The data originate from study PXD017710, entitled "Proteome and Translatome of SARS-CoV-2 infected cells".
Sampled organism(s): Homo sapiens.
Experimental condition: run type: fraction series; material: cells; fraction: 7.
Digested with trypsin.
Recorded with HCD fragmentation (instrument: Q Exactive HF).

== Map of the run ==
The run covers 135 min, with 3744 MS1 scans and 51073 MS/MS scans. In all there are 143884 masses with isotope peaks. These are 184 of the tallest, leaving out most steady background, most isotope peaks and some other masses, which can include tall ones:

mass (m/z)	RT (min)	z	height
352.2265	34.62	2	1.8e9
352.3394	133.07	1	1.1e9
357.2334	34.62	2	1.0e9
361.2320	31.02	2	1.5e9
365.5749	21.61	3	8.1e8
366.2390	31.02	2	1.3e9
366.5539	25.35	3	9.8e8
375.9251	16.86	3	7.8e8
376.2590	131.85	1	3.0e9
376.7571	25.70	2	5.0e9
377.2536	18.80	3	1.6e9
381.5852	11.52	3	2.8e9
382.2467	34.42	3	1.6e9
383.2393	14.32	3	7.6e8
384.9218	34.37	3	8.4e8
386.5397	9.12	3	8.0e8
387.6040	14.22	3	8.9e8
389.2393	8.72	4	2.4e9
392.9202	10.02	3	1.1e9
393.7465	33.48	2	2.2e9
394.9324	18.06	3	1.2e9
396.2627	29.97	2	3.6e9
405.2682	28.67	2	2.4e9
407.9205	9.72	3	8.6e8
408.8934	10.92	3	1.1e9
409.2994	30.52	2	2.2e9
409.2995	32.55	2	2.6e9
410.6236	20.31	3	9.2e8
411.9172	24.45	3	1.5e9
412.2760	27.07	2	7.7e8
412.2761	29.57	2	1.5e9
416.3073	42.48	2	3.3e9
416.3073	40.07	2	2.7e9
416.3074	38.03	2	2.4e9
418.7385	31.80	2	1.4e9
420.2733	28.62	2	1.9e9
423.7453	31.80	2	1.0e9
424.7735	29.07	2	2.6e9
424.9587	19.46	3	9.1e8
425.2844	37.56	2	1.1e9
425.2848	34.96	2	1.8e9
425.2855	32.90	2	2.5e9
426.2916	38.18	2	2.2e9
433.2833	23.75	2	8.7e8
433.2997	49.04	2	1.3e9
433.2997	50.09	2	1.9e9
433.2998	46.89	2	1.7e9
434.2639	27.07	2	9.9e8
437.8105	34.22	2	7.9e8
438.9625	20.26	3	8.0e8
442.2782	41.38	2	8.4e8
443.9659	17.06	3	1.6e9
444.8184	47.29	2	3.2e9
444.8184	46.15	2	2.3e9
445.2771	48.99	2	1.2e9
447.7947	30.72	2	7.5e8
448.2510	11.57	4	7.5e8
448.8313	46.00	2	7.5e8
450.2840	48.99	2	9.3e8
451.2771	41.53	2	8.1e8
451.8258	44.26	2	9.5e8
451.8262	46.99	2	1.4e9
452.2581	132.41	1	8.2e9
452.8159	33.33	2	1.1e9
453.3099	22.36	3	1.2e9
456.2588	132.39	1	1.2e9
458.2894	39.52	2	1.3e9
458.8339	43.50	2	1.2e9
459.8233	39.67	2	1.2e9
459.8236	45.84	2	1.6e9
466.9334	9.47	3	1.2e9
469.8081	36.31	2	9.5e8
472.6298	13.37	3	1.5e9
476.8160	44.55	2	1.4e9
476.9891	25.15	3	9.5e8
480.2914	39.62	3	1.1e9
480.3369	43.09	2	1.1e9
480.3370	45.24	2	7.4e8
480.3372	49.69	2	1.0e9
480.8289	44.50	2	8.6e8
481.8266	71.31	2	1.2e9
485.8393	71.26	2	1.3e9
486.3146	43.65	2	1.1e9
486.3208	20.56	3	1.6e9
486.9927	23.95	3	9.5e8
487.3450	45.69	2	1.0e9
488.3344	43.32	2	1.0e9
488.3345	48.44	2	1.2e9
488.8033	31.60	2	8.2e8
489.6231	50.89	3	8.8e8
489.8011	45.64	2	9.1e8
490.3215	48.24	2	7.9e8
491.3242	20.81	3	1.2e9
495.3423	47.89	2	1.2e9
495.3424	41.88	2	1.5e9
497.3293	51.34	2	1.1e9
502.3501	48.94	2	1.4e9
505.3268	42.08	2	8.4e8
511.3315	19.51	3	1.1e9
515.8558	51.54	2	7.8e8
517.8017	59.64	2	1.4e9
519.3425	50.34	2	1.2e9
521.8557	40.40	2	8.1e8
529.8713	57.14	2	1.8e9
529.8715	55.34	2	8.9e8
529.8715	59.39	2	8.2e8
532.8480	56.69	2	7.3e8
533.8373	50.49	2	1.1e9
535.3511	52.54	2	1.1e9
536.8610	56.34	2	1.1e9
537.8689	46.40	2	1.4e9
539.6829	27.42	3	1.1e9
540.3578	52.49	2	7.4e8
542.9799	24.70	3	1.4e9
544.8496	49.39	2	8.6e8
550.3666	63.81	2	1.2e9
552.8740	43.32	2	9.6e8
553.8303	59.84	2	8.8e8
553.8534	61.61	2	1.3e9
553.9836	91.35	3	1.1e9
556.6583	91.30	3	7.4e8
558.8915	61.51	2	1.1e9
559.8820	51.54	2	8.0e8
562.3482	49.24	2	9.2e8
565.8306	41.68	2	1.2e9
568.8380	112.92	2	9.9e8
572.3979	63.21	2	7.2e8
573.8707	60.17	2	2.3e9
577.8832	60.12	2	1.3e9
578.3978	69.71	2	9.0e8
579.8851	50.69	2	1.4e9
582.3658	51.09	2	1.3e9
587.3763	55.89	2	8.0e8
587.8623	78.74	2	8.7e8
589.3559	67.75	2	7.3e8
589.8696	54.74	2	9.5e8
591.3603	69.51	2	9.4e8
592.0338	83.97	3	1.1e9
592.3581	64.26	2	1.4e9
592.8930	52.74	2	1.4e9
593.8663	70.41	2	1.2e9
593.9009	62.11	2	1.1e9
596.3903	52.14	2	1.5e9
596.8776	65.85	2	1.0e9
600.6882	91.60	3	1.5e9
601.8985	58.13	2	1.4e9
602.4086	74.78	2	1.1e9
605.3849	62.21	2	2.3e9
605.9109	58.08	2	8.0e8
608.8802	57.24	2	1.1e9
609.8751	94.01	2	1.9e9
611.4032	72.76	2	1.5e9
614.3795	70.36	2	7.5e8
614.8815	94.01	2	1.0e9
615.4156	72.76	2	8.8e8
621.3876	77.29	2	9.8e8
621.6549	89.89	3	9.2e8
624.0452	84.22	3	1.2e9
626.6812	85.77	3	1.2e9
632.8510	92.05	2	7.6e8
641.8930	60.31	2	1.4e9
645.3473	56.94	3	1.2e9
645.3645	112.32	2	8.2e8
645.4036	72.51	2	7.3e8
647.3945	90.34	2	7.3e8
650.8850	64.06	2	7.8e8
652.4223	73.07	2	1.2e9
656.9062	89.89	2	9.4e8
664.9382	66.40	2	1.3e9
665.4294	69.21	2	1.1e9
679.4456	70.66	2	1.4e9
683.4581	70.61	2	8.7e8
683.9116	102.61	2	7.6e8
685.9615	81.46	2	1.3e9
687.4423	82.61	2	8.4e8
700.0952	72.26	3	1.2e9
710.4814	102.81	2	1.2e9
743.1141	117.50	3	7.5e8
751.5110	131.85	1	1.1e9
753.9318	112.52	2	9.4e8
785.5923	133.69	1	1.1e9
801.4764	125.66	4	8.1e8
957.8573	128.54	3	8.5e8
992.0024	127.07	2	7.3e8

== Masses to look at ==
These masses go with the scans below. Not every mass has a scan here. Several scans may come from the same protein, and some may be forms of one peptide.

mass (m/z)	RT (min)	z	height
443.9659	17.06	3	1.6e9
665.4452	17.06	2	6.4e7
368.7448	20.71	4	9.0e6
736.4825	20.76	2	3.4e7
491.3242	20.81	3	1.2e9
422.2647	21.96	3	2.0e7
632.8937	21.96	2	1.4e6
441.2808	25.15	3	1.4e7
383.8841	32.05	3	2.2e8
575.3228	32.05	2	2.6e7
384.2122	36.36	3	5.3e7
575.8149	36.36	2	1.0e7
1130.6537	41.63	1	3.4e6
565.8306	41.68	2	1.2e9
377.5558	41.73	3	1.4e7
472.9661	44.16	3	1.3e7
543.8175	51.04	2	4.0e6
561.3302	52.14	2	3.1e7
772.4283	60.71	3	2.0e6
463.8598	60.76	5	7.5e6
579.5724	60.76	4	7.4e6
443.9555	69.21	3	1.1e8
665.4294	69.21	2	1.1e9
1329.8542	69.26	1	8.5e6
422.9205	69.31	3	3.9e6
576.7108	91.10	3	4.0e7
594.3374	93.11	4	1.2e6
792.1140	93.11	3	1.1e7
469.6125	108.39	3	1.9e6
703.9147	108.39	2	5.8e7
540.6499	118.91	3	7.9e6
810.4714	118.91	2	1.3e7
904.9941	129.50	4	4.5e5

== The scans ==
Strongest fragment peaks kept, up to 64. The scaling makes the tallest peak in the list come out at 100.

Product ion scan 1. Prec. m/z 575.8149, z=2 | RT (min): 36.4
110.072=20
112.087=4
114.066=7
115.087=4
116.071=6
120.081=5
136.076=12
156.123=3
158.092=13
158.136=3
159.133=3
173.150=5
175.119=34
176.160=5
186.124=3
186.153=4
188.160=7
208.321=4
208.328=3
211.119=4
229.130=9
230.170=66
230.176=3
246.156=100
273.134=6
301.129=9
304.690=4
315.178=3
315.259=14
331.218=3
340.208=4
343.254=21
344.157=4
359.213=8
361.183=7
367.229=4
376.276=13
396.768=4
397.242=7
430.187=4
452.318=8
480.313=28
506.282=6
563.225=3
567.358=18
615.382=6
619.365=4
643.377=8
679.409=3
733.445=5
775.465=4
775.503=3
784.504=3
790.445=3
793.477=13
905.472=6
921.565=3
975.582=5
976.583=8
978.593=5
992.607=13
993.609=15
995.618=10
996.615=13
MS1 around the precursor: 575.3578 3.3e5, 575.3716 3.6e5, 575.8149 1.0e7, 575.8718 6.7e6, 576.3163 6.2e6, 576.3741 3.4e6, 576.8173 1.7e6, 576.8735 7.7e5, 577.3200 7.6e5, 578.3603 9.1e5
Ions assigned: 175.119: y1 +R, 246.156: y2 +A, 361.183: y3 +N(+0.98), 343.254: b1 +(+229.16)-L, 480.313: b2 +H, 643.377: b3 +Y, 790.445: b4 +F, 905.472: b5 +N(+0.98), 158.092: y1-NH3, 229.130: y2-NH3, 344.157: y3-NH3, 315.259: a1, 452.318: a2, 615.382: a3, 273.134: int. HY-CO, 301.129: int. HY, 563.225: int. HYFN(+0.98), 110.072: immonium H, 112.087: immonium R-NH3, 120.081: immonium F, 136.076: immonium Y, 230.170: cleaved tag
Candidate: (+229.16)-LHYFN(+0.98)AR
Est. probability: 99%
Protein: Glutathione S-transferase A1 (GSTA1, P08263)

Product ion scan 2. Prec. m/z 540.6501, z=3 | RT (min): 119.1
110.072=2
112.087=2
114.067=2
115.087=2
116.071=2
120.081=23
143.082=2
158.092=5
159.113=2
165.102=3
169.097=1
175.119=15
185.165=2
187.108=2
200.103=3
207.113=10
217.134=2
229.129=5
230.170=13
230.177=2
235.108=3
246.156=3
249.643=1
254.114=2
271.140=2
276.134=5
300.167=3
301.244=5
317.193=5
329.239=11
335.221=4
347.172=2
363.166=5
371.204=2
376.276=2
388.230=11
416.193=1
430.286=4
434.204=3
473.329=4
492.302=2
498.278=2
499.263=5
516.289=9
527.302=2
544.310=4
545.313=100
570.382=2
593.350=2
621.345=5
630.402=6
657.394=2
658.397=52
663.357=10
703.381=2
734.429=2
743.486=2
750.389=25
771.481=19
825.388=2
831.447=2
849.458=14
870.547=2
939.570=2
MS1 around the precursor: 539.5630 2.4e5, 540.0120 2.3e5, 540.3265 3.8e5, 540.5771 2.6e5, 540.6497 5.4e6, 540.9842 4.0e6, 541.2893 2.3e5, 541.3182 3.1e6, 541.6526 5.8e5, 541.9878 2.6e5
Ions assigned: 175.119: y1 +R, 246.156: y2 +A, 317.193: y3 +A, 388.230: y4 +A, 516.289: y5 +Q, 663.357: y6 +F, 750.389: y7 +S, 849.458: y8 +V, 329.239: b1 +(+229.16)-V, 430.286: b2 +T, 545.313: b3 +D, 658.397: b4 +I, 771.481: b5 +I, 870.547: b6 +V, 158.092: y1-NH3, 229.129: y2-NH3, 300.167: y3-NH3, 371.204: y4-NH3, 499.263: y5-NH3, 831.447: y8-H2O, 527.302: b3-H2O, 939.570: b7-H2O, 301.244: a1, 630.402: a4, 743.486: a5, 115.087: int. AA-CO, 143.082: int. AA, 159.113: int. VS-CO, 169.097: int. VS-H2O, 187.108: int. VS, 200.103: int. QA, 207.113: int. SF-CO, 235.108: int. SF, 271.140: int. QAA, 276.134: int. FQ, 347.172: int. FQA, 363.166: int. SFQ, 434.204: int. SFQA, 112.087: immonium R-NH3, 120.081: immonium F, 230.170: cleaved tag
Candidate: (+229.16)-VTDIIVSFQAAAR
Est. probability: 99%
Protein: Myosin-14 (MYH14, Q7Z406)

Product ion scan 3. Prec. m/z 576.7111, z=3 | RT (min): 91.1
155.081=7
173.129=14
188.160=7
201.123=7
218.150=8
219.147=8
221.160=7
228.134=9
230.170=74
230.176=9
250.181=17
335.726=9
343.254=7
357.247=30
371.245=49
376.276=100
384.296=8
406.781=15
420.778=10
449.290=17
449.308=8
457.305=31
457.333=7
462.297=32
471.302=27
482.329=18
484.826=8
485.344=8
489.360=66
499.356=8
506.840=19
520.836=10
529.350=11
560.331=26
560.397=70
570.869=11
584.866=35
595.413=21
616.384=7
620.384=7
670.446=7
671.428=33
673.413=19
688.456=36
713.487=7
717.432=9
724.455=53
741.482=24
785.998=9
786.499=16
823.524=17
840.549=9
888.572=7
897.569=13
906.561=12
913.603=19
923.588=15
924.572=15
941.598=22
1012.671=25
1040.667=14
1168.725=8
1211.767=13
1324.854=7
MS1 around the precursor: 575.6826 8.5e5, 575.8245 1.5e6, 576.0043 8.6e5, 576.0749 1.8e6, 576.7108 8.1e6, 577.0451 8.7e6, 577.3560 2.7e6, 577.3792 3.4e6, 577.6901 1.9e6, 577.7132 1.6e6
Ions assigned: 376.276: y1 +K(+229.16), 489.360: y2 +L, 560.397: y3 +A, 688.456: y4 +Q, 888.572: y6 +TV, 343.254: b1 +(+229.16)-L, 499.356: b2 +R, 250.181: b2 2+, 741.482: b4 +LE, 371.245: b4 2+, 840.549: b5 +V, 420.778: b5 2+, 941.598: b6 +T, 471.302: b6 2+, 1040.667: b7 +V, 520.836: b7 2+, 1168.725: b8 +Q, 584.866: b8 2+, 620.384: b9 2+ +A, 670.446: y4-H2O, 671.428: y4-NH3, 1211.767: y9-H2O, 482.329: b2-NH3, 595.413: b3-NH3, 724.455: b4-NH3, 823.524: b5-NH3, 923.588: b6-H2O, 924.572: b6-NH3, 462.297: b6-H2O 2+, 713.487: a4, 913.603: a6, 1012.671: a7, 173.129: int. VT-CO, 201.123: int. VT, 228.134: int. VQ, 230.170: cleaved tag
Candidate: (+229.16)-LRLEVTVQALK(+229.16)
Est. probability: 99%
Protein: Myosin-14 (MYH14, Q7Z406)

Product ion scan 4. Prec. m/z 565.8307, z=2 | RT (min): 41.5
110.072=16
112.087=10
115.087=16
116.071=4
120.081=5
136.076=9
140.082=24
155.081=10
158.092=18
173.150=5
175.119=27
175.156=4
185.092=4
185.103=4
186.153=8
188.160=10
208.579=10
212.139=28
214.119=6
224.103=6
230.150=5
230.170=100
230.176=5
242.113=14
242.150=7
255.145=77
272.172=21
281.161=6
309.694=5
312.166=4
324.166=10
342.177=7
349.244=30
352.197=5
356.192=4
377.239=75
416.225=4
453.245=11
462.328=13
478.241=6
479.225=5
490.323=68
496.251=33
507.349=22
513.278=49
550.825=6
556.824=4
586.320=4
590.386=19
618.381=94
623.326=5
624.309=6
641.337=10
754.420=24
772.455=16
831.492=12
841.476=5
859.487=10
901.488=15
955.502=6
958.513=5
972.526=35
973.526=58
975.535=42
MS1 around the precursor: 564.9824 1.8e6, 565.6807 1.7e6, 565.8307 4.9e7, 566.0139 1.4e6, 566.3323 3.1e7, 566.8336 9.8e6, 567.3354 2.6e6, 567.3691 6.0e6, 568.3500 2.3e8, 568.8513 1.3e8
Ions assigned: 175.119: y1 +R, 272.172: y2 +P, 416.225: y4 +GS, 513.278: y5 +P, 641.337: y6 +Q, 754.420: y7 +L, 377.239: b1 +(+229.16)-F, 490.323: b2 +L, 618.381: b3 +Q, 772.455: b5 +PG, 859.487: b6 +S, 158.092: y1-NH3, 255.145: y2-NH3, 342.177: y3-NH3, 496.251: y5-NH3, 623.326: y6-H2O, 624.309: y6-NH3, 312.166: y6-H2O 2+, 841.476: b6-H2O, 349.244: a1, 462.328: a2, 590.386: a3, 831.492: a6, 556.824: precursor-H2O 2+, 155.081: int. PG, 185.092: int. SP, 224.103: int. PGS-H2O, 242.113: int. PGS, 242.150: int. LQ, 112.087: immonium R-NH3, 120.081: immonium F, 230.170: cleaved tag
Candidate: (+229.16)-FLQPGSPR
Est. probability: 99%
Protein: Glutathione S-transferase A1 (GSTA1, P08263) (or a close relative)

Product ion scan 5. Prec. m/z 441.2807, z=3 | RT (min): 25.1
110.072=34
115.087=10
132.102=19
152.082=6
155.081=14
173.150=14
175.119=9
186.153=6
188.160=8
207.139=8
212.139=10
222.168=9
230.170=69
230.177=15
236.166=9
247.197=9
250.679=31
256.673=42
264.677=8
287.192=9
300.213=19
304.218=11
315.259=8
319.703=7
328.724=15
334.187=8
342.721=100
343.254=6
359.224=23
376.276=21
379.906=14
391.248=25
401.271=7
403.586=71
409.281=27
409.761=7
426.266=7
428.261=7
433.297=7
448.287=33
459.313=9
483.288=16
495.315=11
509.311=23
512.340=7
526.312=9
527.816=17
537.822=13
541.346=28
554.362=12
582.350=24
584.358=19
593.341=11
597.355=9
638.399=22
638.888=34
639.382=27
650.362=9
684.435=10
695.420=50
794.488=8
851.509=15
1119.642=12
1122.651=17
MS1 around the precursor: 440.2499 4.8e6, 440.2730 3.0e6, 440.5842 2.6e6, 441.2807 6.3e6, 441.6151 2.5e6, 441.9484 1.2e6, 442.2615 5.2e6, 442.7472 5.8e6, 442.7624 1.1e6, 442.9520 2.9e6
Ions assigned: 376.276: y1 +K(+229.16), 459.313: y2 +T(-18.01), 684.435: y5 +PGA, 342.721: y5 2+, 391.248: y6 2+ +P, 343.254: b1 +(+229.16)-I, 541.346: b3 +TP, 638.399: b4 +P, 512.340: y3-H2O, 256.673: y3-H2O 2+, 315.259: a1, 230.170: cleaved tag
Candidate: (+229.16)-ITPPPGAT(-18.01)K(+229.16)
Est. probability: 90%
Protein: Methenyltetrahydrofolate synthase domain-containing protein (MTHFSD, Q2M296)

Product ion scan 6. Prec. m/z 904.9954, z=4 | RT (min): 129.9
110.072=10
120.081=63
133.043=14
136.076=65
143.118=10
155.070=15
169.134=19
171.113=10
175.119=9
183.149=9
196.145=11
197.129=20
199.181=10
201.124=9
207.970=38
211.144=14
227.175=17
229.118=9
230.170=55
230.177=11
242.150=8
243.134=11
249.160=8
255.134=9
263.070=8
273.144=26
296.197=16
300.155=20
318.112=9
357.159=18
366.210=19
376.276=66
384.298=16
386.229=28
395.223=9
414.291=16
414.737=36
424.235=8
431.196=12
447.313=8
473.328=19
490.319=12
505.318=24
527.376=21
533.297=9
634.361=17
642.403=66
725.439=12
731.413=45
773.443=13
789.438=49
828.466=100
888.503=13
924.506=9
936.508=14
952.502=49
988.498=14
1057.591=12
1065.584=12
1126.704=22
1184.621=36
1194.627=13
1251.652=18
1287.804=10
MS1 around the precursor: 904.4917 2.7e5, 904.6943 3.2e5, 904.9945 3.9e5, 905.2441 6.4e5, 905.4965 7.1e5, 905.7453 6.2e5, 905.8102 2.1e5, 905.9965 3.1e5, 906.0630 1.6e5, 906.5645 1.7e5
Ions assigned: 376.276: y1 +K(+229.16), 505.318: y2 +E, 634.361: y3 +E, 731.413: y4 +P, 366.210: y4 2+, 828.466: y5 +P, 414.737: y5 2+, 988.498: y6 +C(+57.02), 1184.621: y8 +PV, 414.291: b2 +(+229.16)-AL, 527.376: b3 +I, 642.403: b4 +D, 789.438: b5 +M(+15.99), 952.502: b6 +Y, 1065.584: b7 +I, 1194.627: b8 +E, 1251.652: b9 +G, 725.439: b5-CH4SO, 888.503: b6-CH4SO, 924.506: a6, 143.118: int. GI-CO, 169.134: int. PV-CO, 171.113: int. GI, 183.149: int. LP-CO, 197.129: int. PV, 199.181: int. LI-CO, 201.124: int. ID-CO, 211.144: int. LP, 227.175: int. LI, 229.118: int. ID, 242.150: int. GIA, 243.134: int. IE, 263.070: int. DM(+15.99), 300.155: int. IEG, 318.112: int. GEM, 357.159: int. PVC(+57.02), 431.196: int. LGEM, 133.043: immonium C(cam), 136.076: immonium Y, 230.170: cleaved tag
Candidate: (+229.16)-ALIDM(+15.99)YIEGIADLGEMILLLPVC(+57.02)PPEEK(+229.16)
Est. probability: 90%
Protein: Glutathione S-transferase A1 (GSTA1, P08263)

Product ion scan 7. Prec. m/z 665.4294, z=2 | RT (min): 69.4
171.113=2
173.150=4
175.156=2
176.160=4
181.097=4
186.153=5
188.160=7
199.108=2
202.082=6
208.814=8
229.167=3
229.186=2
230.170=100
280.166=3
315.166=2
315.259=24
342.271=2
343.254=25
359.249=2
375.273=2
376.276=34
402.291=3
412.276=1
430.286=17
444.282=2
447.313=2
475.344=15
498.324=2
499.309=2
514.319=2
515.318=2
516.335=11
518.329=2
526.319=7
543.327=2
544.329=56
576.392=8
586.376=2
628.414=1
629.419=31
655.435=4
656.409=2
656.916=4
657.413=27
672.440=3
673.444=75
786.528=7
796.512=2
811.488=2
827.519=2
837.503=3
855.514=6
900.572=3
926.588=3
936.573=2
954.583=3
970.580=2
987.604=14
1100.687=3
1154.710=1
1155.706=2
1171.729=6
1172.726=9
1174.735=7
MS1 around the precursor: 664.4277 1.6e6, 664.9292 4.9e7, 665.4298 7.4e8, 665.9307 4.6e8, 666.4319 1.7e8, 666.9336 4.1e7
Ions assigned: 376.276: y1 +K(+229.16), 475.344: y2 +V, 576.392: y3 +T, 673.444: y4 +P, 786.528: y5 +L, 900.572: y6 +N, 987.604: y7 +S, 343.254: b1 +(+229.16)-I, 430.286: b2 +S, 544.329: b3 +N, 657.413: b4 +L, 855.514: b6 +PT, 954.583: b7 +V, 359.249: y1-NH3, 655.435: y4-H2O, 970.580: y7-NH3, 412.276: b2-H2O, 526.319: b3-H2O, 837.503: b6-H2O, 936.573: b7-H2O, 315.259: a1, 402.291: a2, 516.335: a3, 629.419: a4, 827.519: a6, 926.588: a7, 656.916: precursor-NH3 2+, 171.113: int. PT-CO, 181.097: int. PT-H2O, 199.108: int. PT, 202.082: int. SN, 315.166: int. SNL, 230.170: cleaved tag
Candidate: (+229.16)-ISNLPTVK(+229.16)
Est. probability: 99%
Protein: Glutathione S-transferase A1 (GSTA1, P08263) (or a close relative)

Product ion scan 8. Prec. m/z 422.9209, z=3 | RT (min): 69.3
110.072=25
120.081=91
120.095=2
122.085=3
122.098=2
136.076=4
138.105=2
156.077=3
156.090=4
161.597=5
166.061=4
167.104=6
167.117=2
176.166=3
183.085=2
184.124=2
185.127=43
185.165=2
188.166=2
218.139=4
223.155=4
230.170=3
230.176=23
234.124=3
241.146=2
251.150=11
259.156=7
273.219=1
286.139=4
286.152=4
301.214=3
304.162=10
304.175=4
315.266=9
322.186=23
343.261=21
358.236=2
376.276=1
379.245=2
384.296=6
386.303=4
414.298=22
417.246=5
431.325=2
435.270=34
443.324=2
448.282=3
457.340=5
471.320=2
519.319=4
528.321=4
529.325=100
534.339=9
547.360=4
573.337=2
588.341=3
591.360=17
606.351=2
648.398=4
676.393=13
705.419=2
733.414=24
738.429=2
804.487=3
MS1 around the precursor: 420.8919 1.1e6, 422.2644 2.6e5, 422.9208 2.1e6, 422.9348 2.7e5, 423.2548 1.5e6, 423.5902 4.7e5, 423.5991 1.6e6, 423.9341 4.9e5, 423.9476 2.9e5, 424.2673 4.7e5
Ions assigned: 376.276: y1 +K(+229.16), 534.339: y3 +SA, 591.360: y4 +G, 738.429: y5 +F, 529.325: b3 +(+229.16)-ELG, 676.393: b4 +F, 733.414: b5 +G, 417.246: precursor-NH3 3+, 120.081: immonium F, 230.170: cleaved tag
Candidate: (+229.16)-ELGFGSAK(+229.16)
Est. probability: 70%
Protein: Lysyl oxidase homolog 2 (LOXL2, Q9Y4K0), if the peptide is right

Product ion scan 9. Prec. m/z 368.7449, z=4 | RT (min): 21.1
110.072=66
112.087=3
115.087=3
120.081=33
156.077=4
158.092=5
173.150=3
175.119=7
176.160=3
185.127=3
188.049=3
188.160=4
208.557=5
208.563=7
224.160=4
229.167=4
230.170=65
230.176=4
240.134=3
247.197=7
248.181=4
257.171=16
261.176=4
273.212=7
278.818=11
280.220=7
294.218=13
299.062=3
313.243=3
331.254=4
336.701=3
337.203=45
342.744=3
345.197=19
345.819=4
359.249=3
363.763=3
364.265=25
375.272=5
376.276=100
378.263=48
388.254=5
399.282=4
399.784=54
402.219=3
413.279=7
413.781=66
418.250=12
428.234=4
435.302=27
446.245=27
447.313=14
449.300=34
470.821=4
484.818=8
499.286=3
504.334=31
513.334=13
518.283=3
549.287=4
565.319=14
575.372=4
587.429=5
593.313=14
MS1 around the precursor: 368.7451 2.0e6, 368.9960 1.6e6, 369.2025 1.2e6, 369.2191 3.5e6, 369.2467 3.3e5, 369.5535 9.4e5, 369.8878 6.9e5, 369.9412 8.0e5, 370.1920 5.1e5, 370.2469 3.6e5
Ions assigned: 376.276: y1 +K(+229.16), 447.313: y2 +A, 224.160: y2 2+, 504.334: y3 +G, 575.372: y4 +A, 587.429: b1 +(+229.16)-K(+229.16), 294.218: b1 2+, 342.744: b2 2+ +P, 378.263: b3 2+ +A, 413.781: b4 2+ +A, 449.300: b5 2+ +A, 484.818: b6 2+ +A, 513.334: b7 2+ +G, 359.249: y1-NH3, 240.134: int. PAA, 230.170: cleaved tag
Candidate: (+229.16)-K(+229.16)PAAAAGAK(+229.16)
Est. probability: 99%
Protein: Histone H1.4 (H1-4, P10412)

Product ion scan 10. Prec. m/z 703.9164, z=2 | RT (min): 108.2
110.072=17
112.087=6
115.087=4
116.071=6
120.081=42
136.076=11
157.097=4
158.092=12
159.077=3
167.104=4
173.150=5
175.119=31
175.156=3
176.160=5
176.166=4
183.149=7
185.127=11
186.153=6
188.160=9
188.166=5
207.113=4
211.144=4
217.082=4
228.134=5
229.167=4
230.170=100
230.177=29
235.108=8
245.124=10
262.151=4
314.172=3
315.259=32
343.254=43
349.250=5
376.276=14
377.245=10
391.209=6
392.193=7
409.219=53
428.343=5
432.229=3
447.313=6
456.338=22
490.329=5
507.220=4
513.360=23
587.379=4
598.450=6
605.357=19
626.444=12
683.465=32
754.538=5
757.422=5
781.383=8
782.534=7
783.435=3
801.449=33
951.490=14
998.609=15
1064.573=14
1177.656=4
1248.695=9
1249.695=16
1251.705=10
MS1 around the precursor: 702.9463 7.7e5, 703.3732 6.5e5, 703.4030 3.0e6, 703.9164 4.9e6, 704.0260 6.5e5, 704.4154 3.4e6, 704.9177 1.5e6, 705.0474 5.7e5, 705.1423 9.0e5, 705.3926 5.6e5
Ions assigned: 175.119: y1 +R, 262.151: y2 +S, 409.219: y3 +F, 781.383: y7, 951.490: y9 +GL, 1064.573: y10 +L, 343.254: b1 +(+229.16)-L, 456.338: b2 +L, 513.360: b3 +G, 626.444: b4 +L, 683.465: b5 +G, 782.534: b6 +V, 998.609: b8 +TD, 158.092: y1-NH3, 245.124: y2-NH3, 391.209: y3-H2O, 392.193: y3-NH3, 507.220: y4-NH3, 315.259: a1, 428.343: a2, 598.450: a4, 754.538: a6, 157.097: int. GV, 207.113: int. FS-CO, 217.082: int. TD, 228.134: int. GLG, 235.108: int. FS, 112.087: immonium R-NH3, 120.081: immonium F, 230.170: cleaved tag
Candidate: (+229.16)-LLGLGVTDFSR
Est. probability: 99%
Protein: Myosin-14 (MYH14, Q7Z406)

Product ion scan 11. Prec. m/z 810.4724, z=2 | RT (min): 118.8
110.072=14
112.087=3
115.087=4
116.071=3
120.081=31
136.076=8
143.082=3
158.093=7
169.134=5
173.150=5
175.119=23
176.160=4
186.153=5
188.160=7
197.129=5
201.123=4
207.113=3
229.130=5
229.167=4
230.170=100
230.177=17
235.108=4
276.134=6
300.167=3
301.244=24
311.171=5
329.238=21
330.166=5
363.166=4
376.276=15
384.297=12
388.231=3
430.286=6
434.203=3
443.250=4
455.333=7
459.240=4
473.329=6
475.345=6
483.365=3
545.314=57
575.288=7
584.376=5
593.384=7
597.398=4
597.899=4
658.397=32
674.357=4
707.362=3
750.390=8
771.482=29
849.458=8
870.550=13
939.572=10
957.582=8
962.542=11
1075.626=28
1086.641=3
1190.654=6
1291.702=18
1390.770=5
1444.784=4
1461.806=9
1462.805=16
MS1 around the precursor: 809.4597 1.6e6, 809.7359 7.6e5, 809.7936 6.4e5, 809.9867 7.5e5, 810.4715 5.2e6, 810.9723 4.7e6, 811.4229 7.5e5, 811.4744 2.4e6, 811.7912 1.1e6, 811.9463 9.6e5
The same neutral mass as scan 2, in a different charge state and at about the same time. The peaks in common include that scan's b3, b4, b5, b6, y1, y4, y7 and y8.
Ions assigned: 175.119: y1 +R, 388.231: y4 +AAA, 750.390: y7 +SFQ, 849.458: y8 +V, 962.542: y9 +I, 1075.626: y10 +I, 1190.654: y11 +D, 1291.702: y12 +T, 329.238: b1 +(+229.16)-V, 430.286: b2 +T, 545.314: b3 +D, 658.397: b4 +I, 771.482: b5 +I, 870.550: b6 +V, 957.582: b7 +S, 158.093: y1-NH3, 229.130: y2-NH3, 300.167: y3-NH3, 939.572: b7-H2O, 1086.641: b8-H2O, 301.244: a1, 115.087: int. AA-CO, 143.082: int. AA, 207.113: int. SF-CO, 235.108: int. SF, 276.134: int. FQ, 330.166: int. TDI, 363.166: int. SFQ, 434.203: int. SFQA, 443.250: int. TDII, 112.087: immonium R-NH3, 120.081: immonium F, 230.170: cleaved tag
Candidate: (+229.16)-VTDIIVSFQAAAR
Est. probability: 99%
Protein: Myosin-14 (MYH14, Q7Z406)

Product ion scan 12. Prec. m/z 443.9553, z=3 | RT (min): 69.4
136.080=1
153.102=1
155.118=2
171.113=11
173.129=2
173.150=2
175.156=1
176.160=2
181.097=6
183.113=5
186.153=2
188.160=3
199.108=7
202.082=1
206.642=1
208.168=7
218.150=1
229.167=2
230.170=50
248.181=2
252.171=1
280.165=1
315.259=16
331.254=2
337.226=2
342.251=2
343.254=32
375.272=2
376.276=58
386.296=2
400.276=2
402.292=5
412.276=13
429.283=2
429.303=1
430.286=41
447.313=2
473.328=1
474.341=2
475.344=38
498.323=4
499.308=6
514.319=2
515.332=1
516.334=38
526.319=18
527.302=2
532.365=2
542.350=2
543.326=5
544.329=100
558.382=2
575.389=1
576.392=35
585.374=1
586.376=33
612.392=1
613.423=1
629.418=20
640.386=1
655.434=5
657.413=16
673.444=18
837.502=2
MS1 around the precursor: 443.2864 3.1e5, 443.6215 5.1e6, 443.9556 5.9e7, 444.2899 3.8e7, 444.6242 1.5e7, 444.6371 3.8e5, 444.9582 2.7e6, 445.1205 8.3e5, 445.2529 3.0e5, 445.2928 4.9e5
Same neutral mass as scan 7, in a different charge state and at about the same time. The peaks in common include scan 7's b1, b2, b3, b4, y1, y2, y3 and y4.
Ions assigned: 376.276: y1 +K(+229.16), 475.344: y2 +V, 576.392: y3 +T, 673.444: y4 +P, 337.226: y4 2+, 343.254: b1 +(+229.16)-I, 430.286: b2 +S, 544.329: b3 +N, 657.413: b4 +L, 558.382: y3-H2O, 655.434: y4-H2O, 412.276: b2-H2O, 526.319: b3-H2O, 527.302: b3-NH3, 640.386: b4-NH3, 837.502: b6-H2O, 315.259: a1, 402.292: a2, 516.334: a3, 629.418: a4, 171.113: int. PT-CO, 181.097: int. PT-H2O, 199.108: int. PT, 202.082: int. SN, 230.170: cleaved tag
Candidate: (+229.16)-ISNLPTVK(+229.16)
Est. probability: 99%
Protein: Glutathione S-transferase A1 (GSTA1, P08263) (or a close relative)

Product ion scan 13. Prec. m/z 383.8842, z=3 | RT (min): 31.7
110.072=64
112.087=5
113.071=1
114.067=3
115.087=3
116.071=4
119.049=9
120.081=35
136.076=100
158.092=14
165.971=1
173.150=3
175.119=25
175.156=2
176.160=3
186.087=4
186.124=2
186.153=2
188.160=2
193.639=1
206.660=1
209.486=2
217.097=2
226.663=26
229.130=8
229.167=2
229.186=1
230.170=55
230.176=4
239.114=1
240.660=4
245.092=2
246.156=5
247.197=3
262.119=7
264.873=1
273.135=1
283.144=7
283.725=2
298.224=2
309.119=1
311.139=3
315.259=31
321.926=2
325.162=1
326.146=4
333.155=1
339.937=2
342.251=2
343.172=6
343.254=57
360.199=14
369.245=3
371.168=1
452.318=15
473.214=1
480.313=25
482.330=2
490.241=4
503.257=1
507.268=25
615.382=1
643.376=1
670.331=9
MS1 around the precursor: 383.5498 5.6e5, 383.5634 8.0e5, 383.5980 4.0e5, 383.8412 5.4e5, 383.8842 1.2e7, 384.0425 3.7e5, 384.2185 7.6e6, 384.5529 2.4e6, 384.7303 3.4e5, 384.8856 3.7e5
Against scan 1, this peptide measures about 0.98 Da lighter. Recurring here: scan 1's b1, b2, b3, y1 and y2. Shifted by that mass: that scan's y3 to 360.199.
Ions assigned: 175.119: y1 +R, 246.156: y2 +A, 360.199: y3 +N, 507.268: y4 +F, 670.331: y5 +Y, 343.254: b1 +(+229.16)-L, 480.313: b2 +H, 240.660: b2 2+, 643.376: b3 +Y, 158.092: y1-NH3, 229.130: y2-NH3, 343.172: y3-NH3, 490.241: y4-NH3, 315.259: a1, 452.318: a2, 615.382: a3, 186.087: int. NA, 262.119: int. FN, 283.144: int. YF-CO, 311.139: int. YF, 333.155: int. FNA, 110.072: immonium H, 112.087: immonium R-NH3, 120.081: immonium F, 136.076: immonium Y, 230.170: cleaved tag
Candidate: (+229.16)-LHYFNAR
Est. probability: 99%
Protein: Glutathione S-transferase A1 (GSTA1, P08263)

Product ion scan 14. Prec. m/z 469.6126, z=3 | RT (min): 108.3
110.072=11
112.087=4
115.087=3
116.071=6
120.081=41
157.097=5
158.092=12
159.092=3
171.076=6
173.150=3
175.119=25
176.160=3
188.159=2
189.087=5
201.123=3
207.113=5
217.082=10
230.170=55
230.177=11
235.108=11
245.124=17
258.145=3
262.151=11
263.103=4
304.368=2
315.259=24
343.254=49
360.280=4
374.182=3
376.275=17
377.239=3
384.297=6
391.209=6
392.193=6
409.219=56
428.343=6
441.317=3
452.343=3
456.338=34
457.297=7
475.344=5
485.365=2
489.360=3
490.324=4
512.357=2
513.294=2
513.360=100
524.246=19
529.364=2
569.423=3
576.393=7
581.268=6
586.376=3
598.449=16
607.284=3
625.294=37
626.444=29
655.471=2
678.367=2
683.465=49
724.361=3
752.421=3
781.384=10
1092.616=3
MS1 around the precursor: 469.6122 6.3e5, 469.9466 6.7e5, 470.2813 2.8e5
The same neutral mass as scan 10, at another charge and at about the same time. Shared peaks include scan 10's b2, b3, b4, b5, y1, y2, y3 and y7.
Ions assigned: 175.119: y1 +R, 262.151: y2 +S, 409.219: y3 +F, 524.246: y4 +D, 625.294: y5 +T, 724.361: y6 +V, 781.384: y7 +G, 343.254: b1 +(+229.16)-L, 456.338: b2 +L, 513.360: b3 +G, 626.444: b4 +L, 683.465: b5 +G, 158.092: y1-NH3, 245.124: y2-NH3, 391.209: y3-H2O, 392.193: y3-NH3, 607.284: y5-H2O, 315.259: a1, 428.343: a2, 485.365: a3, 598.449: a4, 655.471: a5, 157.097: int. GV, 189.087: int. TD-CO, 201.123: int. VT, 207.113: int. FS-CO, 217.082: int. TD, 235.108: int. FS, 258.145: int. GVT, 263.103: int. DF, 112.087: immonium R-NH3, 120.081: immonium F, 230.170: cleaved tag
Candidate: (+229.16)-LLGLGVTDFSR
Est. probability: 99%
Protein: Myosin-14 (MYH14, Q7Z406)

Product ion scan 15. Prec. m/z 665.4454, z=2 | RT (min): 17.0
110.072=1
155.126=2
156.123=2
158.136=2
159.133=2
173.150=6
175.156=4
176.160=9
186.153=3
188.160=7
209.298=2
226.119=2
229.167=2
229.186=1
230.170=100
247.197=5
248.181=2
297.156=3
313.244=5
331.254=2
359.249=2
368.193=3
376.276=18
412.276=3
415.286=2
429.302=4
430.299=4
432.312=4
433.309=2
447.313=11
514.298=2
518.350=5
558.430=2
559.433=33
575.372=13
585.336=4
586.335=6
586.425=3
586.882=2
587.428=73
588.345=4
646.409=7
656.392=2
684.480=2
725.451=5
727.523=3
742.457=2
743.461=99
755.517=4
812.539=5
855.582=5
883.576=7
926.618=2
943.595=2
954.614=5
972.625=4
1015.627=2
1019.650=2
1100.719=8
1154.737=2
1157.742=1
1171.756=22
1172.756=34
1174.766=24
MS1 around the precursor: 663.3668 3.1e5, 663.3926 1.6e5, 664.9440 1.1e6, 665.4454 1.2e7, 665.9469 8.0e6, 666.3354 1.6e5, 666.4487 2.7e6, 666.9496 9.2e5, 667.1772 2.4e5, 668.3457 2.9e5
Ions assigned: 376.276: y1 +K(+229.16), 447.313: y2 +A, 518.350: y3 +A, 575.372: y4 +G, 646.409: y5 +A, 743.461: y6 +P, 587.428: b1 +(+229.16)-K(+229.16), 684.480: b2 +P, 755.517: b3 +A, 812.539: b4 +G, 883.576: b5 +A, 954.614: b6 +A, 359.249: y1-NH3, 429.302: y2-H2O, 559.433: a1, 727.523: a3, 855.582: a5, 926.618: a6, 226.119: int. PAG, 297.156: int. PAGA, 368.193: int. PAGAA, 230.170: cleaved tag
Candidate: (+229.16)-K(+229.16)PAGAAK(+229.16)
Est. probability: 99%
Protein: Histone H1.4 (H1-4, P10412) (or a close relative)

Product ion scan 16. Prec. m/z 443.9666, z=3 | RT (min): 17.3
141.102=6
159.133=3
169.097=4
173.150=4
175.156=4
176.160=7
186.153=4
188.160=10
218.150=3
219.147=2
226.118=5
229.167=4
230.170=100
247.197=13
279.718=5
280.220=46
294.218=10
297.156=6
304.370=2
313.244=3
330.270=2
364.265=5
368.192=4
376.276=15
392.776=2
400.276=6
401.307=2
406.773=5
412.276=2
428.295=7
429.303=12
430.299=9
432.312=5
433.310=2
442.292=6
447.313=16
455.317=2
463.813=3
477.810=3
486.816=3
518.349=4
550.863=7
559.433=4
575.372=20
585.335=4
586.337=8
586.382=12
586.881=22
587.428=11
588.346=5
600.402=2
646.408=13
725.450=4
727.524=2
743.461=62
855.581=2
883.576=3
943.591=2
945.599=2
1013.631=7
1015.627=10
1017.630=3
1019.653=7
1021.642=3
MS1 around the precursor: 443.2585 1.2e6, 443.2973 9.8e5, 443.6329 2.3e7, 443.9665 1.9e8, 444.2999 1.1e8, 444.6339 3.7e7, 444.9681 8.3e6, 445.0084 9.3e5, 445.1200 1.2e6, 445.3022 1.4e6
The same neutral mass as scan 15, at another charge and at about the same time. The peaks in common include scan 15's b1, b5, y1, y2, y3, y4, y5 and y6.
Ions assigned: 376.276: y1 +K(+229.16), 447.313: y2 +A, 518.349: y3 +A, 575.372: y4 +G, 646.408: y5 +A, 743.461: y6 +P, 587.428: b1 +(+229.16)-K(+229.16), 294.218: b1 2+, 406.773: b4 2+ +PAG, 883.576: b5 +A, 442.292: b5 2+, 477.810: b6 2+ +A, 429.303: y2-H2O, 559.433: a1, 727.524: a3, 855.581: a5, 226.118: int. PAG, 297.156: int. PAGA, 368.192: int. PAGAA, 230.170: cleaved tag
Candidate: (+229.16)-K(+229.16)PAGAAK(+229.16)
Est. probability: 99%
Protein: Histone H1.4 (H1-4, P10412) (or a close relative)

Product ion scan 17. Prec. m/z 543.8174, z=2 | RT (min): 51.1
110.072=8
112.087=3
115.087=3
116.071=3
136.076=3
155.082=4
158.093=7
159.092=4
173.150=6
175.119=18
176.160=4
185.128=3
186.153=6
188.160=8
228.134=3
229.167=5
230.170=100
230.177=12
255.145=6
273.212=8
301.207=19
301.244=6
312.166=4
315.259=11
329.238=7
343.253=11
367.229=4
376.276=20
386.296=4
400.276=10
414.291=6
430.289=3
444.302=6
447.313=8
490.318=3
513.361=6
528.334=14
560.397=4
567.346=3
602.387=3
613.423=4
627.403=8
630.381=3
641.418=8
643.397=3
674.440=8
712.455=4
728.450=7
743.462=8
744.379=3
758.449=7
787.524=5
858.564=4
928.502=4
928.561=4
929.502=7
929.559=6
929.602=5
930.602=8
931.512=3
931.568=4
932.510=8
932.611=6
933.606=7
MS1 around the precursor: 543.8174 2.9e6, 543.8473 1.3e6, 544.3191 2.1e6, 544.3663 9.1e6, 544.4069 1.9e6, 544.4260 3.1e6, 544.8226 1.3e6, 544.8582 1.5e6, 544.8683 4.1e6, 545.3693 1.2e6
Ions assigned: 175.119: y1 +R, 744.379: y6, 343.253: b1 +(+229.16)-L, 444.302: b2 +T, 630.381: b3 +W, 158.093: y1-NH3, 255.145: y2-NH3, 312.166: y3-NH3, 315.259: a1, 602.387: a3, 112.087: immonium R-NH3, 159.092: immonium W, 230.170: cleaved tag
Candidate: (+229.16)-LTWQGPR
Est. probability: 98%
Protein: Methenyltetrahydrofolate synthase domain-containing protein (MTHFSD, Q2M296)
Likely interfering peptide: (+229.16)-VALNTLAR (2+), giving 400.276: b2, 513.361: b3, 627.403: b4, 728.450: b5, 758.449: y7

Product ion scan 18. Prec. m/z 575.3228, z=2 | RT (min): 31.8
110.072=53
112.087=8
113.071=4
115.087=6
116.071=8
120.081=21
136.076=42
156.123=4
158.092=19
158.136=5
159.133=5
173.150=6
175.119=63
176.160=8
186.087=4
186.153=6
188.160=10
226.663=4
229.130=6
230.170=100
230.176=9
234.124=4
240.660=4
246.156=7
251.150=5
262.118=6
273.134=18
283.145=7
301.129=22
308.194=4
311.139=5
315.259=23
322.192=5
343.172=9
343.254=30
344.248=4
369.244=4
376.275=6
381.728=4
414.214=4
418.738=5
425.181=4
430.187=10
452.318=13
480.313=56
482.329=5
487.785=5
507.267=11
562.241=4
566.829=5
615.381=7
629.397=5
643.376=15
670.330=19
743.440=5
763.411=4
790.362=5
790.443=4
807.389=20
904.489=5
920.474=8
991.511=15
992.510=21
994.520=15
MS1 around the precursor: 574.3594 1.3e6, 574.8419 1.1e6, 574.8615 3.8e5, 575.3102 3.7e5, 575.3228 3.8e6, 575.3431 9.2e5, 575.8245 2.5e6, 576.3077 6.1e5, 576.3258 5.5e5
Same neutral mass as scan 13, at another charge and at about the same time. Recurring here: scan 13's b1, b2, b3, y1, y2, y4 and y5.
Ions assigned: 175.119: y1 +R, 246.156: y2 +A, 507.267: y4 +FN, 670.330: y5 +Y, 807.389: y6 +H, 343.254: b1 +(+229.16)-L, 480.313: b2 +H, 643.376: b3 +Y, 790.443: b4 +F, 904.489: b5 +N, 158.092: y1-NH3, 229.130: y2-NH3, 343.172: y3-NH3, 790.362: y6-NH3, 315.259: a1, 452.318: a2, 615.381: a3, 186.087: int. NA, 234.124: int. FN-CO, 262.118: int. FN, 273.134: int. HY-CO, 283.145: int. YF-CO, 301.129: int. HY, 311.139: int. YF, 425.181: int. YFN, 562.241: int. HYFN, 110.072: immonium H, 112.087: immonium R-NH3, 120.081: immonium F, 136.076: immonium Y, 230.170: cleaved tag
Candidate: (+229.16)-LHYFNAR
Est. probability: 99%
Protein: Glutathione S-transferase A1 (GSTA1, P08263)

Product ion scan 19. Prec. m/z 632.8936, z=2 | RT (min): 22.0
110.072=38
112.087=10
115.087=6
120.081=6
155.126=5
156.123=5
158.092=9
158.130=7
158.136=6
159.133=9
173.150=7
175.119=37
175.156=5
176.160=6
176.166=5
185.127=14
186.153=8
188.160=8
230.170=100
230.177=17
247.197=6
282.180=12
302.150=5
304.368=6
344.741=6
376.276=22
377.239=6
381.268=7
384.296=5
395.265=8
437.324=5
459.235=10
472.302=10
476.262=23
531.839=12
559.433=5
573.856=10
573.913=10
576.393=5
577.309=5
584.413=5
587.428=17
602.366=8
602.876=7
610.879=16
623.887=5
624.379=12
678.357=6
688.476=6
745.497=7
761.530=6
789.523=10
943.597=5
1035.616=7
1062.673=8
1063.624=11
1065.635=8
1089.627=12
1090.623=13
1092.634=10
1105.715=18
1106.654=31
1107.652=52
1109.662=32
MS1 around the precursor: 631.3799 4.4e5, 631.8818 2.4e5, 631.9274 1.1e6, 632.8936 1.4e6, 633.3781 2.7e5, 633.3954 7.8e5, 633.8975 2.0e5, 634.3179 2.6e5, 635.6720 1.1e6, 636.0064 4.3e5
Ions assigned: 175.119: y1 +R, 476.262: y4 +PGF, 577.309: y5 +T, 678.357: y6 +T, 587.428: b1 +(+229.16)-K(+229.16), 688.476: b2 +T, 789.523: b3 +T, 943.597: b5 +PG, 472.302: b5 2+, 158.092: y1-NH3, 459.235: y4-NH3, 559.433: a1, 761.530: a3, 623.887: precursor-H2O 2+, 624.379: precursor-NH3 2+, 302.150: int. PGF, 112.087: immonium R-NH3, 120.081: immonium F, 230.170: cleaved tag
Candidate: (+229.16)-K(+229.16)TTPGFR
Est. probability: 95%
Protein: Nicotinate-nucleotide pyrophosphorylase [carboxylating] (QPRT, Q15274)

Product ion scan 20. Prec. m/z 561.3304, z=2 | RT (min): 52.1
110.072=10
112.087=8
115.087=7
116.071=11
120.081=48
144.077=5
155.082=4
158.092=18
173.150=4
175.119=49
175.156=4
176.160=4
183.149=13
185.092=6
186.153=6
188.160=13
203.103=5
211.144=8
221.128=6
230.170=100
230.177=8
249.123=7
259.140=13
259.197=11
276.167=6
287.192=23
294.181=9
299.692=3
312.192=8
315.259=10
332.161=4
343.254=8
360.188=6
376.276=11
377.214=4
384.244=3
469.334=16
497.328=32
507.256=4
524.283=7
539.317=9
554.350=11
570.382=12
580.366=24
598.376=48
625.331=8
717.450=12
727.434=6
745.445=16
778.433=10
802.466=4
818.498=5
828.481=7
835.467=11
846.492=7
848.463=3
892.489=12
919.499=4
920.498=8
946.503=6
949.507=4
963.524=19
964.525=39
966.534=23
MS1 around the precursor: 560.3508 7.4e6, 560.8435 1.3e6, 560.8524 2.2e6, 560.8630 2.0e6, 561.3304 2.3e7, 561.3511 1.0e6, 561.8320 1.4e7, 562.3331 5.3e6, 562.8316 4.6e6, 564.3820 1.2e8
Ions assigned: 175.119: y1 +R, 276.167: y2 +T, 377.214: y3 +T, 524.283: y4 +F, 625.331: y5 +T, 835.467: y7 +PL, 287.192: b1 +(+229.16)-G, 384.244: b2 +P, 497.328: b3 +L, 598.376: b4 +T, 745.445: b5 +F, 846.492: b6 +T, 158.092: y1-NH3, 259.140: y2-NH3, 360.188: y3-NH3, 507.256: y4-NH3, 580.366: b4-H2O, 727.434: b5-H2O, 828.481: b6-H2O, 259.197: a1, 469.334: a3, 570.382: a4, 717.450: a5, 818.498: a6, 183.149: int. PL-CO, 185.092: int. TT-H2O, 203.103: int. TT, 211.144: int. PL, 221.128: int. TF-CO, 249.123: int. TF, 294.181: int. PLT-H2O, 312.192: int. PLT, 112.087: immonium R-NH3, 120.081: immonium F, 230.170: cleaved tag
Candidate: (+229.16)-GPLTFTTR
Est. probability: 99%
Protein: Myosin-14 (MYH14, Q7Z406)

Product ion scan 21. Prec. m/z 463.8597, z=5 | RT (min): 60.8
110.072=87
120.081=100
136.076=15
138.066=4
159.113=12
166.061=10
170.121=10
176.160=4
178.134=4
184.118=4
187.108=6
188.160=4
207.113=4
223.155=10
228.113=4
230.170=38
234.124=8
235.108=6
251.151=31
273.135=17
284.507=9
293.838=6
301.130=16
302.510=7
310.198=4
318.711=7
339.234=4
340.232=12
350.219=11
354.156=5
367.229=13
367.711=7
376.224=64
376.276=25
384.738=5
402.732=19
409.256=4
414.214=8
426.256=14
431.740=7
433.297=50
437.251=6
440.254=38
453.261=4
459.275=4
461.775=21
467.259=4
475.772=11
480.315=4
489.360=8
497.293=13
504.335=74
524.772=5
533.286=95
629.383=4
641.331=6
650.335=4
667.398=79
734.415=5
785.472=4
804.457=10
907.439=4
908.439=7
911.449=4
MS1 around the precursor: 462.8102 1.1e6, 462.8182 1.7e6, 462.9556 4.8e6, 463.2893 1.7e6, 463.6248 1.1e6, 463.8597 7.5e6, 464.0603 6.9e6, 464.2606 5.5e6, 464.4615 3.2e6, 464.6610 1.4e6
Ions assigned: 376.276: y1 +K(+229.16), 433.297: y2 +G, 504.335: y3 +A, 667.398: y4 +Y, 804.457: y5 +H, 402.732: y5 2+, 459.275: y6 2+ +L, 367.229: b1 +(+229.16)-H, 184.118: b1 2+, 480.315: b2 +L, 318.711: b3 2+ +R, 376.224: b4 2+ +D, 251.151: b4 3+, 440.254: b5 2+ +Q, 293.838: b5 3+, 475.772: b6 2+ +A, 533.286: b7 2+ +D, 650.335: b9 2+ +FS, 310.198: b3-NH3 2+, 734.415: b4-NH3, 367.711: b4-NH3 2+, 431.740: b5-NH3 2+, 467.259: b6-NH3 2+, 524.772: b7-NH3 2+, 641.331: b9-H2O 2+, 339.234: a1, 159.113: int. SV-CO, 187.108: int. SV, 207.113: int. FS-CO, 235.108: int. FS, 273.135: int. HY-CO, 301.130: int. HY, 350.219: int. VLH, 414.214: int. LHY, 437.251: int. SVLH, 110.072: immonium H, 120.081: immonium F, 136.076: immonium Y, 230.170: cleaved tag
Candidate: (+229.16)-HLRDQADFSVLHYAGK(+229.16)
Est. probability: 99%
Protein: Myosin-14 (MYH14, Q7Z406)

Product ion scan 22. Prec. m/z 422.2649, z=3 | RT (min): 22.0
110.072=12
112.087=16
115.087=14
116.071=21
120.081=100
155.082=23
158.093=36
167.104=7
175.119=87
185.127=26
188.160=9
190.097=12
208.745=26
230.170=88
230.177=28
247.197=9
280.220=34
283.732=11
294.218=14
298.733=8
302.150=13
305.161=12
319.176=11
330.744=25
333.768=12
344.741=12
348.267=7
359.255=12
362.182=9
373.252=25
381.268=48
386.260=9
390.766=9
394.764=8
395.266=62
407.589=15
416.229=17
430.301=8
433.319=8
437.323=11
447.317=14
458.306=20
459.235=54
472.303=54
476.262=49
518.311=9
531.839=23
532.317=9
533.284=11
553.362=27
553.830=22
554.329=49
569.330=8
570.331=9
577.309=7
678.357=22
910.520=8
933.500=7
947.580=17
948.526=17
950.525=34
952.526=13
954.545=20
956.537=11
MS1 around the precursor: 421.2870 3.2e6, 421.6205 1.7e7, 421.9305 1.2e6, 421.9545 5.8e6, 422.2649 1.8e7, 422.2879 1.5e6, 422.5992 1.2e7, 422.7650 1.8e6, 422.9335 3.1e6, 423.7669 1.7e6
Same neutral mass as scan 19, in a different charge state and at about the same time. Recurring here: scan 19's b5 2+, y1, y4, y5 and y6.
Ions assigned: 175.119: y1 +R, 476.262: y4 +PGF, 577.309: y5 +T, 678.357: y6 +T, 294.218: b1 2+ +(+229.16)-K(+229.16), 344.741: b2 2+ +T, 395.266: b3 2+ +T, 472.303: b5 2+ +PG, 158.093: y1-NH3, 305.161: y2-NH3, 362.182: y3-NH3, 459.235: y4-NH3, 386.260: b3-H2O 2+, 302.150: int. PGF, 112.087: immonium R-NH3, 120.081: immonium F, 230.170: cleaved tag
Candidate: (+229.16)-K(+229.16)TTPGFR
Est. probability: 99%
Protein: Nicotinate-nucleotide pyrophosphorylase [carboxylating] (QPRT, Q15274)

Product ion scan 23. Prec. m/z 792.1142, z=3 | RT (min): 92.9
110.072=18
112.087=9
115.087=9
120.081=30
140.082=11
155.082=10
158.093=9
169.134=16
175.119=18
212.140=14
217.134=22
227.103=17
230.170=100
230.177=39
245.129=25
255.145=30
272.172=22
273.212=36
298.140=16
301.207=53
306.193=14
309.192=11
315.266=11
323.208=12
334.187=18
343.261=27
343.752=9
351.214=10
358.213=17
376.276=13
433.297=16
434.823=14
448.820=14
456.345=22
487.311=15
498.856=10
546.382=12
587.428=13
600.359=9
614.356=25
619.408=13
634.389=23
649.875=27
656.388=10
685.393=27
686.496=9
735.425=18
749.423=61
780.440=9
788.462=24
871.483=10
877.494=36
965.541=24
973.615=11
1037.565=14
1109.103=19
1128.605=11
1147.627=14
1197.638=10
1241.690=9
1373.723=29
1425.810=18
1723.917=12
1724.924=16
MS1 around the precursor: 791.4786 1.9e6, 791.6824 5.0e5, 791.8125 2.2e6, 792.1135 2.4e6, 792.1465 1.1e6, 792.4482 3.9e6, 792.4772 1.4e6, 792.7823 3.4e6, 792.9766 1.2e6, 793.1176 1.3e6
Ions assigned: 175.119: y1 +R, 272.172: y2 +P, 780.440: y6, 877.494: y7 +P, 1147.627: y10 +AAQ, 1373.723: y12 +PE, 1723.917: y16, 1037.565: y19 2+ +PPR, 301.207: b1 +(+229.16)-A, 614.356: b10 2+, 649.875: b11 2+ +A, 685.393: b12 2+ +A, 749.423: b13 2+ +Q, 871.483: b15 2+ +PF, 158.093: y1-NH3, 255.145: y2-NH3, 634.389: b4-NH3, 788.462: b6-NH3, 1724.924: b15-NH3, 273.212: a1, 155.082: int. PG, 217.134: int. PF-CO, 227.103: int. PE, 245.129: int. PF, 298.140: int. PEA, 351.214: int. PPR, 358.213: int. PFL, 112.087: immonium R-NH3, 120.081: immonium F, 230.170: cleaved tag
Candidate: (+229.16)-APPRPGPVPEAAQPFLFTPR
Est. probability: 99%
Protein: Myosin-14 (MYH14, Q7Z406)

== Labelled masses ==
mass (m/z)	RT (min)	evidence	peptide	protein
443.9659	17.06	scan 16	(+229.16)-K(+229.16)PAGAAK(+229.16)	H1-4 (or a close relative)
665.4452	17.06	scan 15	(+229.16)-K(+229.16)PAGAAK(+229.16)	H1-4 (or a close relative)
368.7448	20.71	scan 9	(+229.16)-K(+229.16)PAAAAGAK(+229.16)	H1-4
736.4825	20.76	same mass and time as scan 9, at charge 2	(+229.16)-K(+229.16)PAAAAGAK(+229.16)	H1-4
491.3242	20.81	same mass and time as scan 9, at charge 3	(+229.16)-K(+229.16)PAAAAGAK(+229.16)	H1-4
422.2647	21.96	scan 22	(+229.16)-K(+229.16)TTPGFR	QPRT
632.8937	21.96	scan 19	(+229.16)-K(+229.16)TTPGFR	QPRT
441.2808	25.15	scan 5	(+229.16)-ITPPPGAT(-18.01)K(+229.16)	MTHFSD
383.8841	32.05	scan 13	(+229.16)-LHYFNAR	GSTA1
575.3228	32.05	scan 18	(+229.16)-LHYFNAR	GSTA1
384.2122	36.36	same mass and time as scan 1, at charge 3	(+229.16)-LHYFN(+0.98)AR	GSTA1
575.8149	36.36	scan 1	(+229.16)-LHYFN(+0.98)AR	GSTA1
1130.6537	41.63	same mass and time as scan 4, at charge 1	(+229.16)-FLQPGSPR	GSTA1 (or a close relative)
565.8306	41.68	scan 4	(+229.16)-FLQPGSPR	GSTA1 (or a close relative)
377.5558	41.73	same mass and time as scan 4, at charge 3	(+229.16)-FLQPGSPR	GSTA1 (or a close relative)
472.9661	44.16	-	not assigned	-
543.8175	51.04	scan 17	(+229.16)-LTWQGPR	MTHFSD
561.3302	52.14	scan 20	(+229.16)-GPLTFTTR	MYH14
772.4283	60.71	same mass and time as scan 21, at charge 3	(+229.16)-HLRDQADFSVLHYAGK(+229.16)	MYH14
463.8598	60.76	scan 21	(+229.16)-HLRDQADFSVLHYAGK(+229.16)	MYH14
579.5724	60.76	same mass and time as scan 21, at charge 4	(+229.16)-HLRDQADFSVLHYAGK(+229.16)	MYH14
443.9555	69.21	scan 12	(+229.16)-ISNLPTVK(+229.16)	GSTA1 (or a close relative)
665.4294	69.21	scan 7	(+229.16)-ISNLPTVK(+229.16)	GSTA1 (or a close relative)
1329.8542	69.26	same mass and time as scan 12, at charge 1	(+229.16)-ISNLPTVK(+229.16)	GSTA1 (or a close relative)
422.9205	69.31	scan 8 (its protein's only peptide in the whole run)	(+229.16)-ELGFGSAK(+229.16) (uncertain)	LOXL2, if the peptide is right (rests on one peptide)
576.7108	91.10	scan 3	(+229.16)-LRLEVTVQALK(+229.16)	MYH14
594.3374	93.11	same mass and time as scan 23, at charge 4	(+229.16)-APPRPGPVPEAAQPFLFTPR	MYH14
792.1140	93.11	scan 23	(+229.16)-APPRPGPVPEAAQPFLFTPR	MYH14
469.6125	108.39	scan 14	(+229.16)-LLGLGVTDFSR	MYH14
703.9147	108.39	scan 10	(+229.16)-LLGLGVTDFSR	MYH14
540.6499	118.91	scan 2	(+229.16)-VTDIIVSFQAAAR	MYH14
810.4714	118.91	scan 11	(+229.16)-VTDIIVSFQAAAR	MYH14
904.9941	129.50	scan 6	(+229.16)-ALIDM(+15.99)YIEGIADLGEMILLLPVC(+57.02)PPEEK(+229.16)	GSTA1

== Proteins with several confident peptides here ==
- Scans 1, 4, 6, 7, 12, 13 and 18: 4 peptides of Glutathione S-transferase A1 (GSTA1, P08263). These scans cover residues 7-13, 90-117, 188-195 and 197-204 of its 222 residues. 2 of the peptides could also come from a close relative.
- Scans 2, 3, 10, 11, 14, 20, 21 and 23: 6 peptides of Myosin-14 (MYH14, Q7Z406). These scans cover residues 13-32, 403-413, 587-602, 803-815, 1580-1590 and 1948-1955 of its 1995 residues.
- Scans 5 and 17: 2 peptides of Methenyltetrahydrofolate synthase domain-containing protein (MTHFSD, Q2M296). These scans cover residues 99-107 and 336-342 of its 383 residues.
- Scans 9, 15 and 16: 2 peptides of Histone H1.4 (H1-4, P10412). These scans cover residues 130-136 and 160-168 of its 219 residues. 1 of the peptides could also come from a close relative.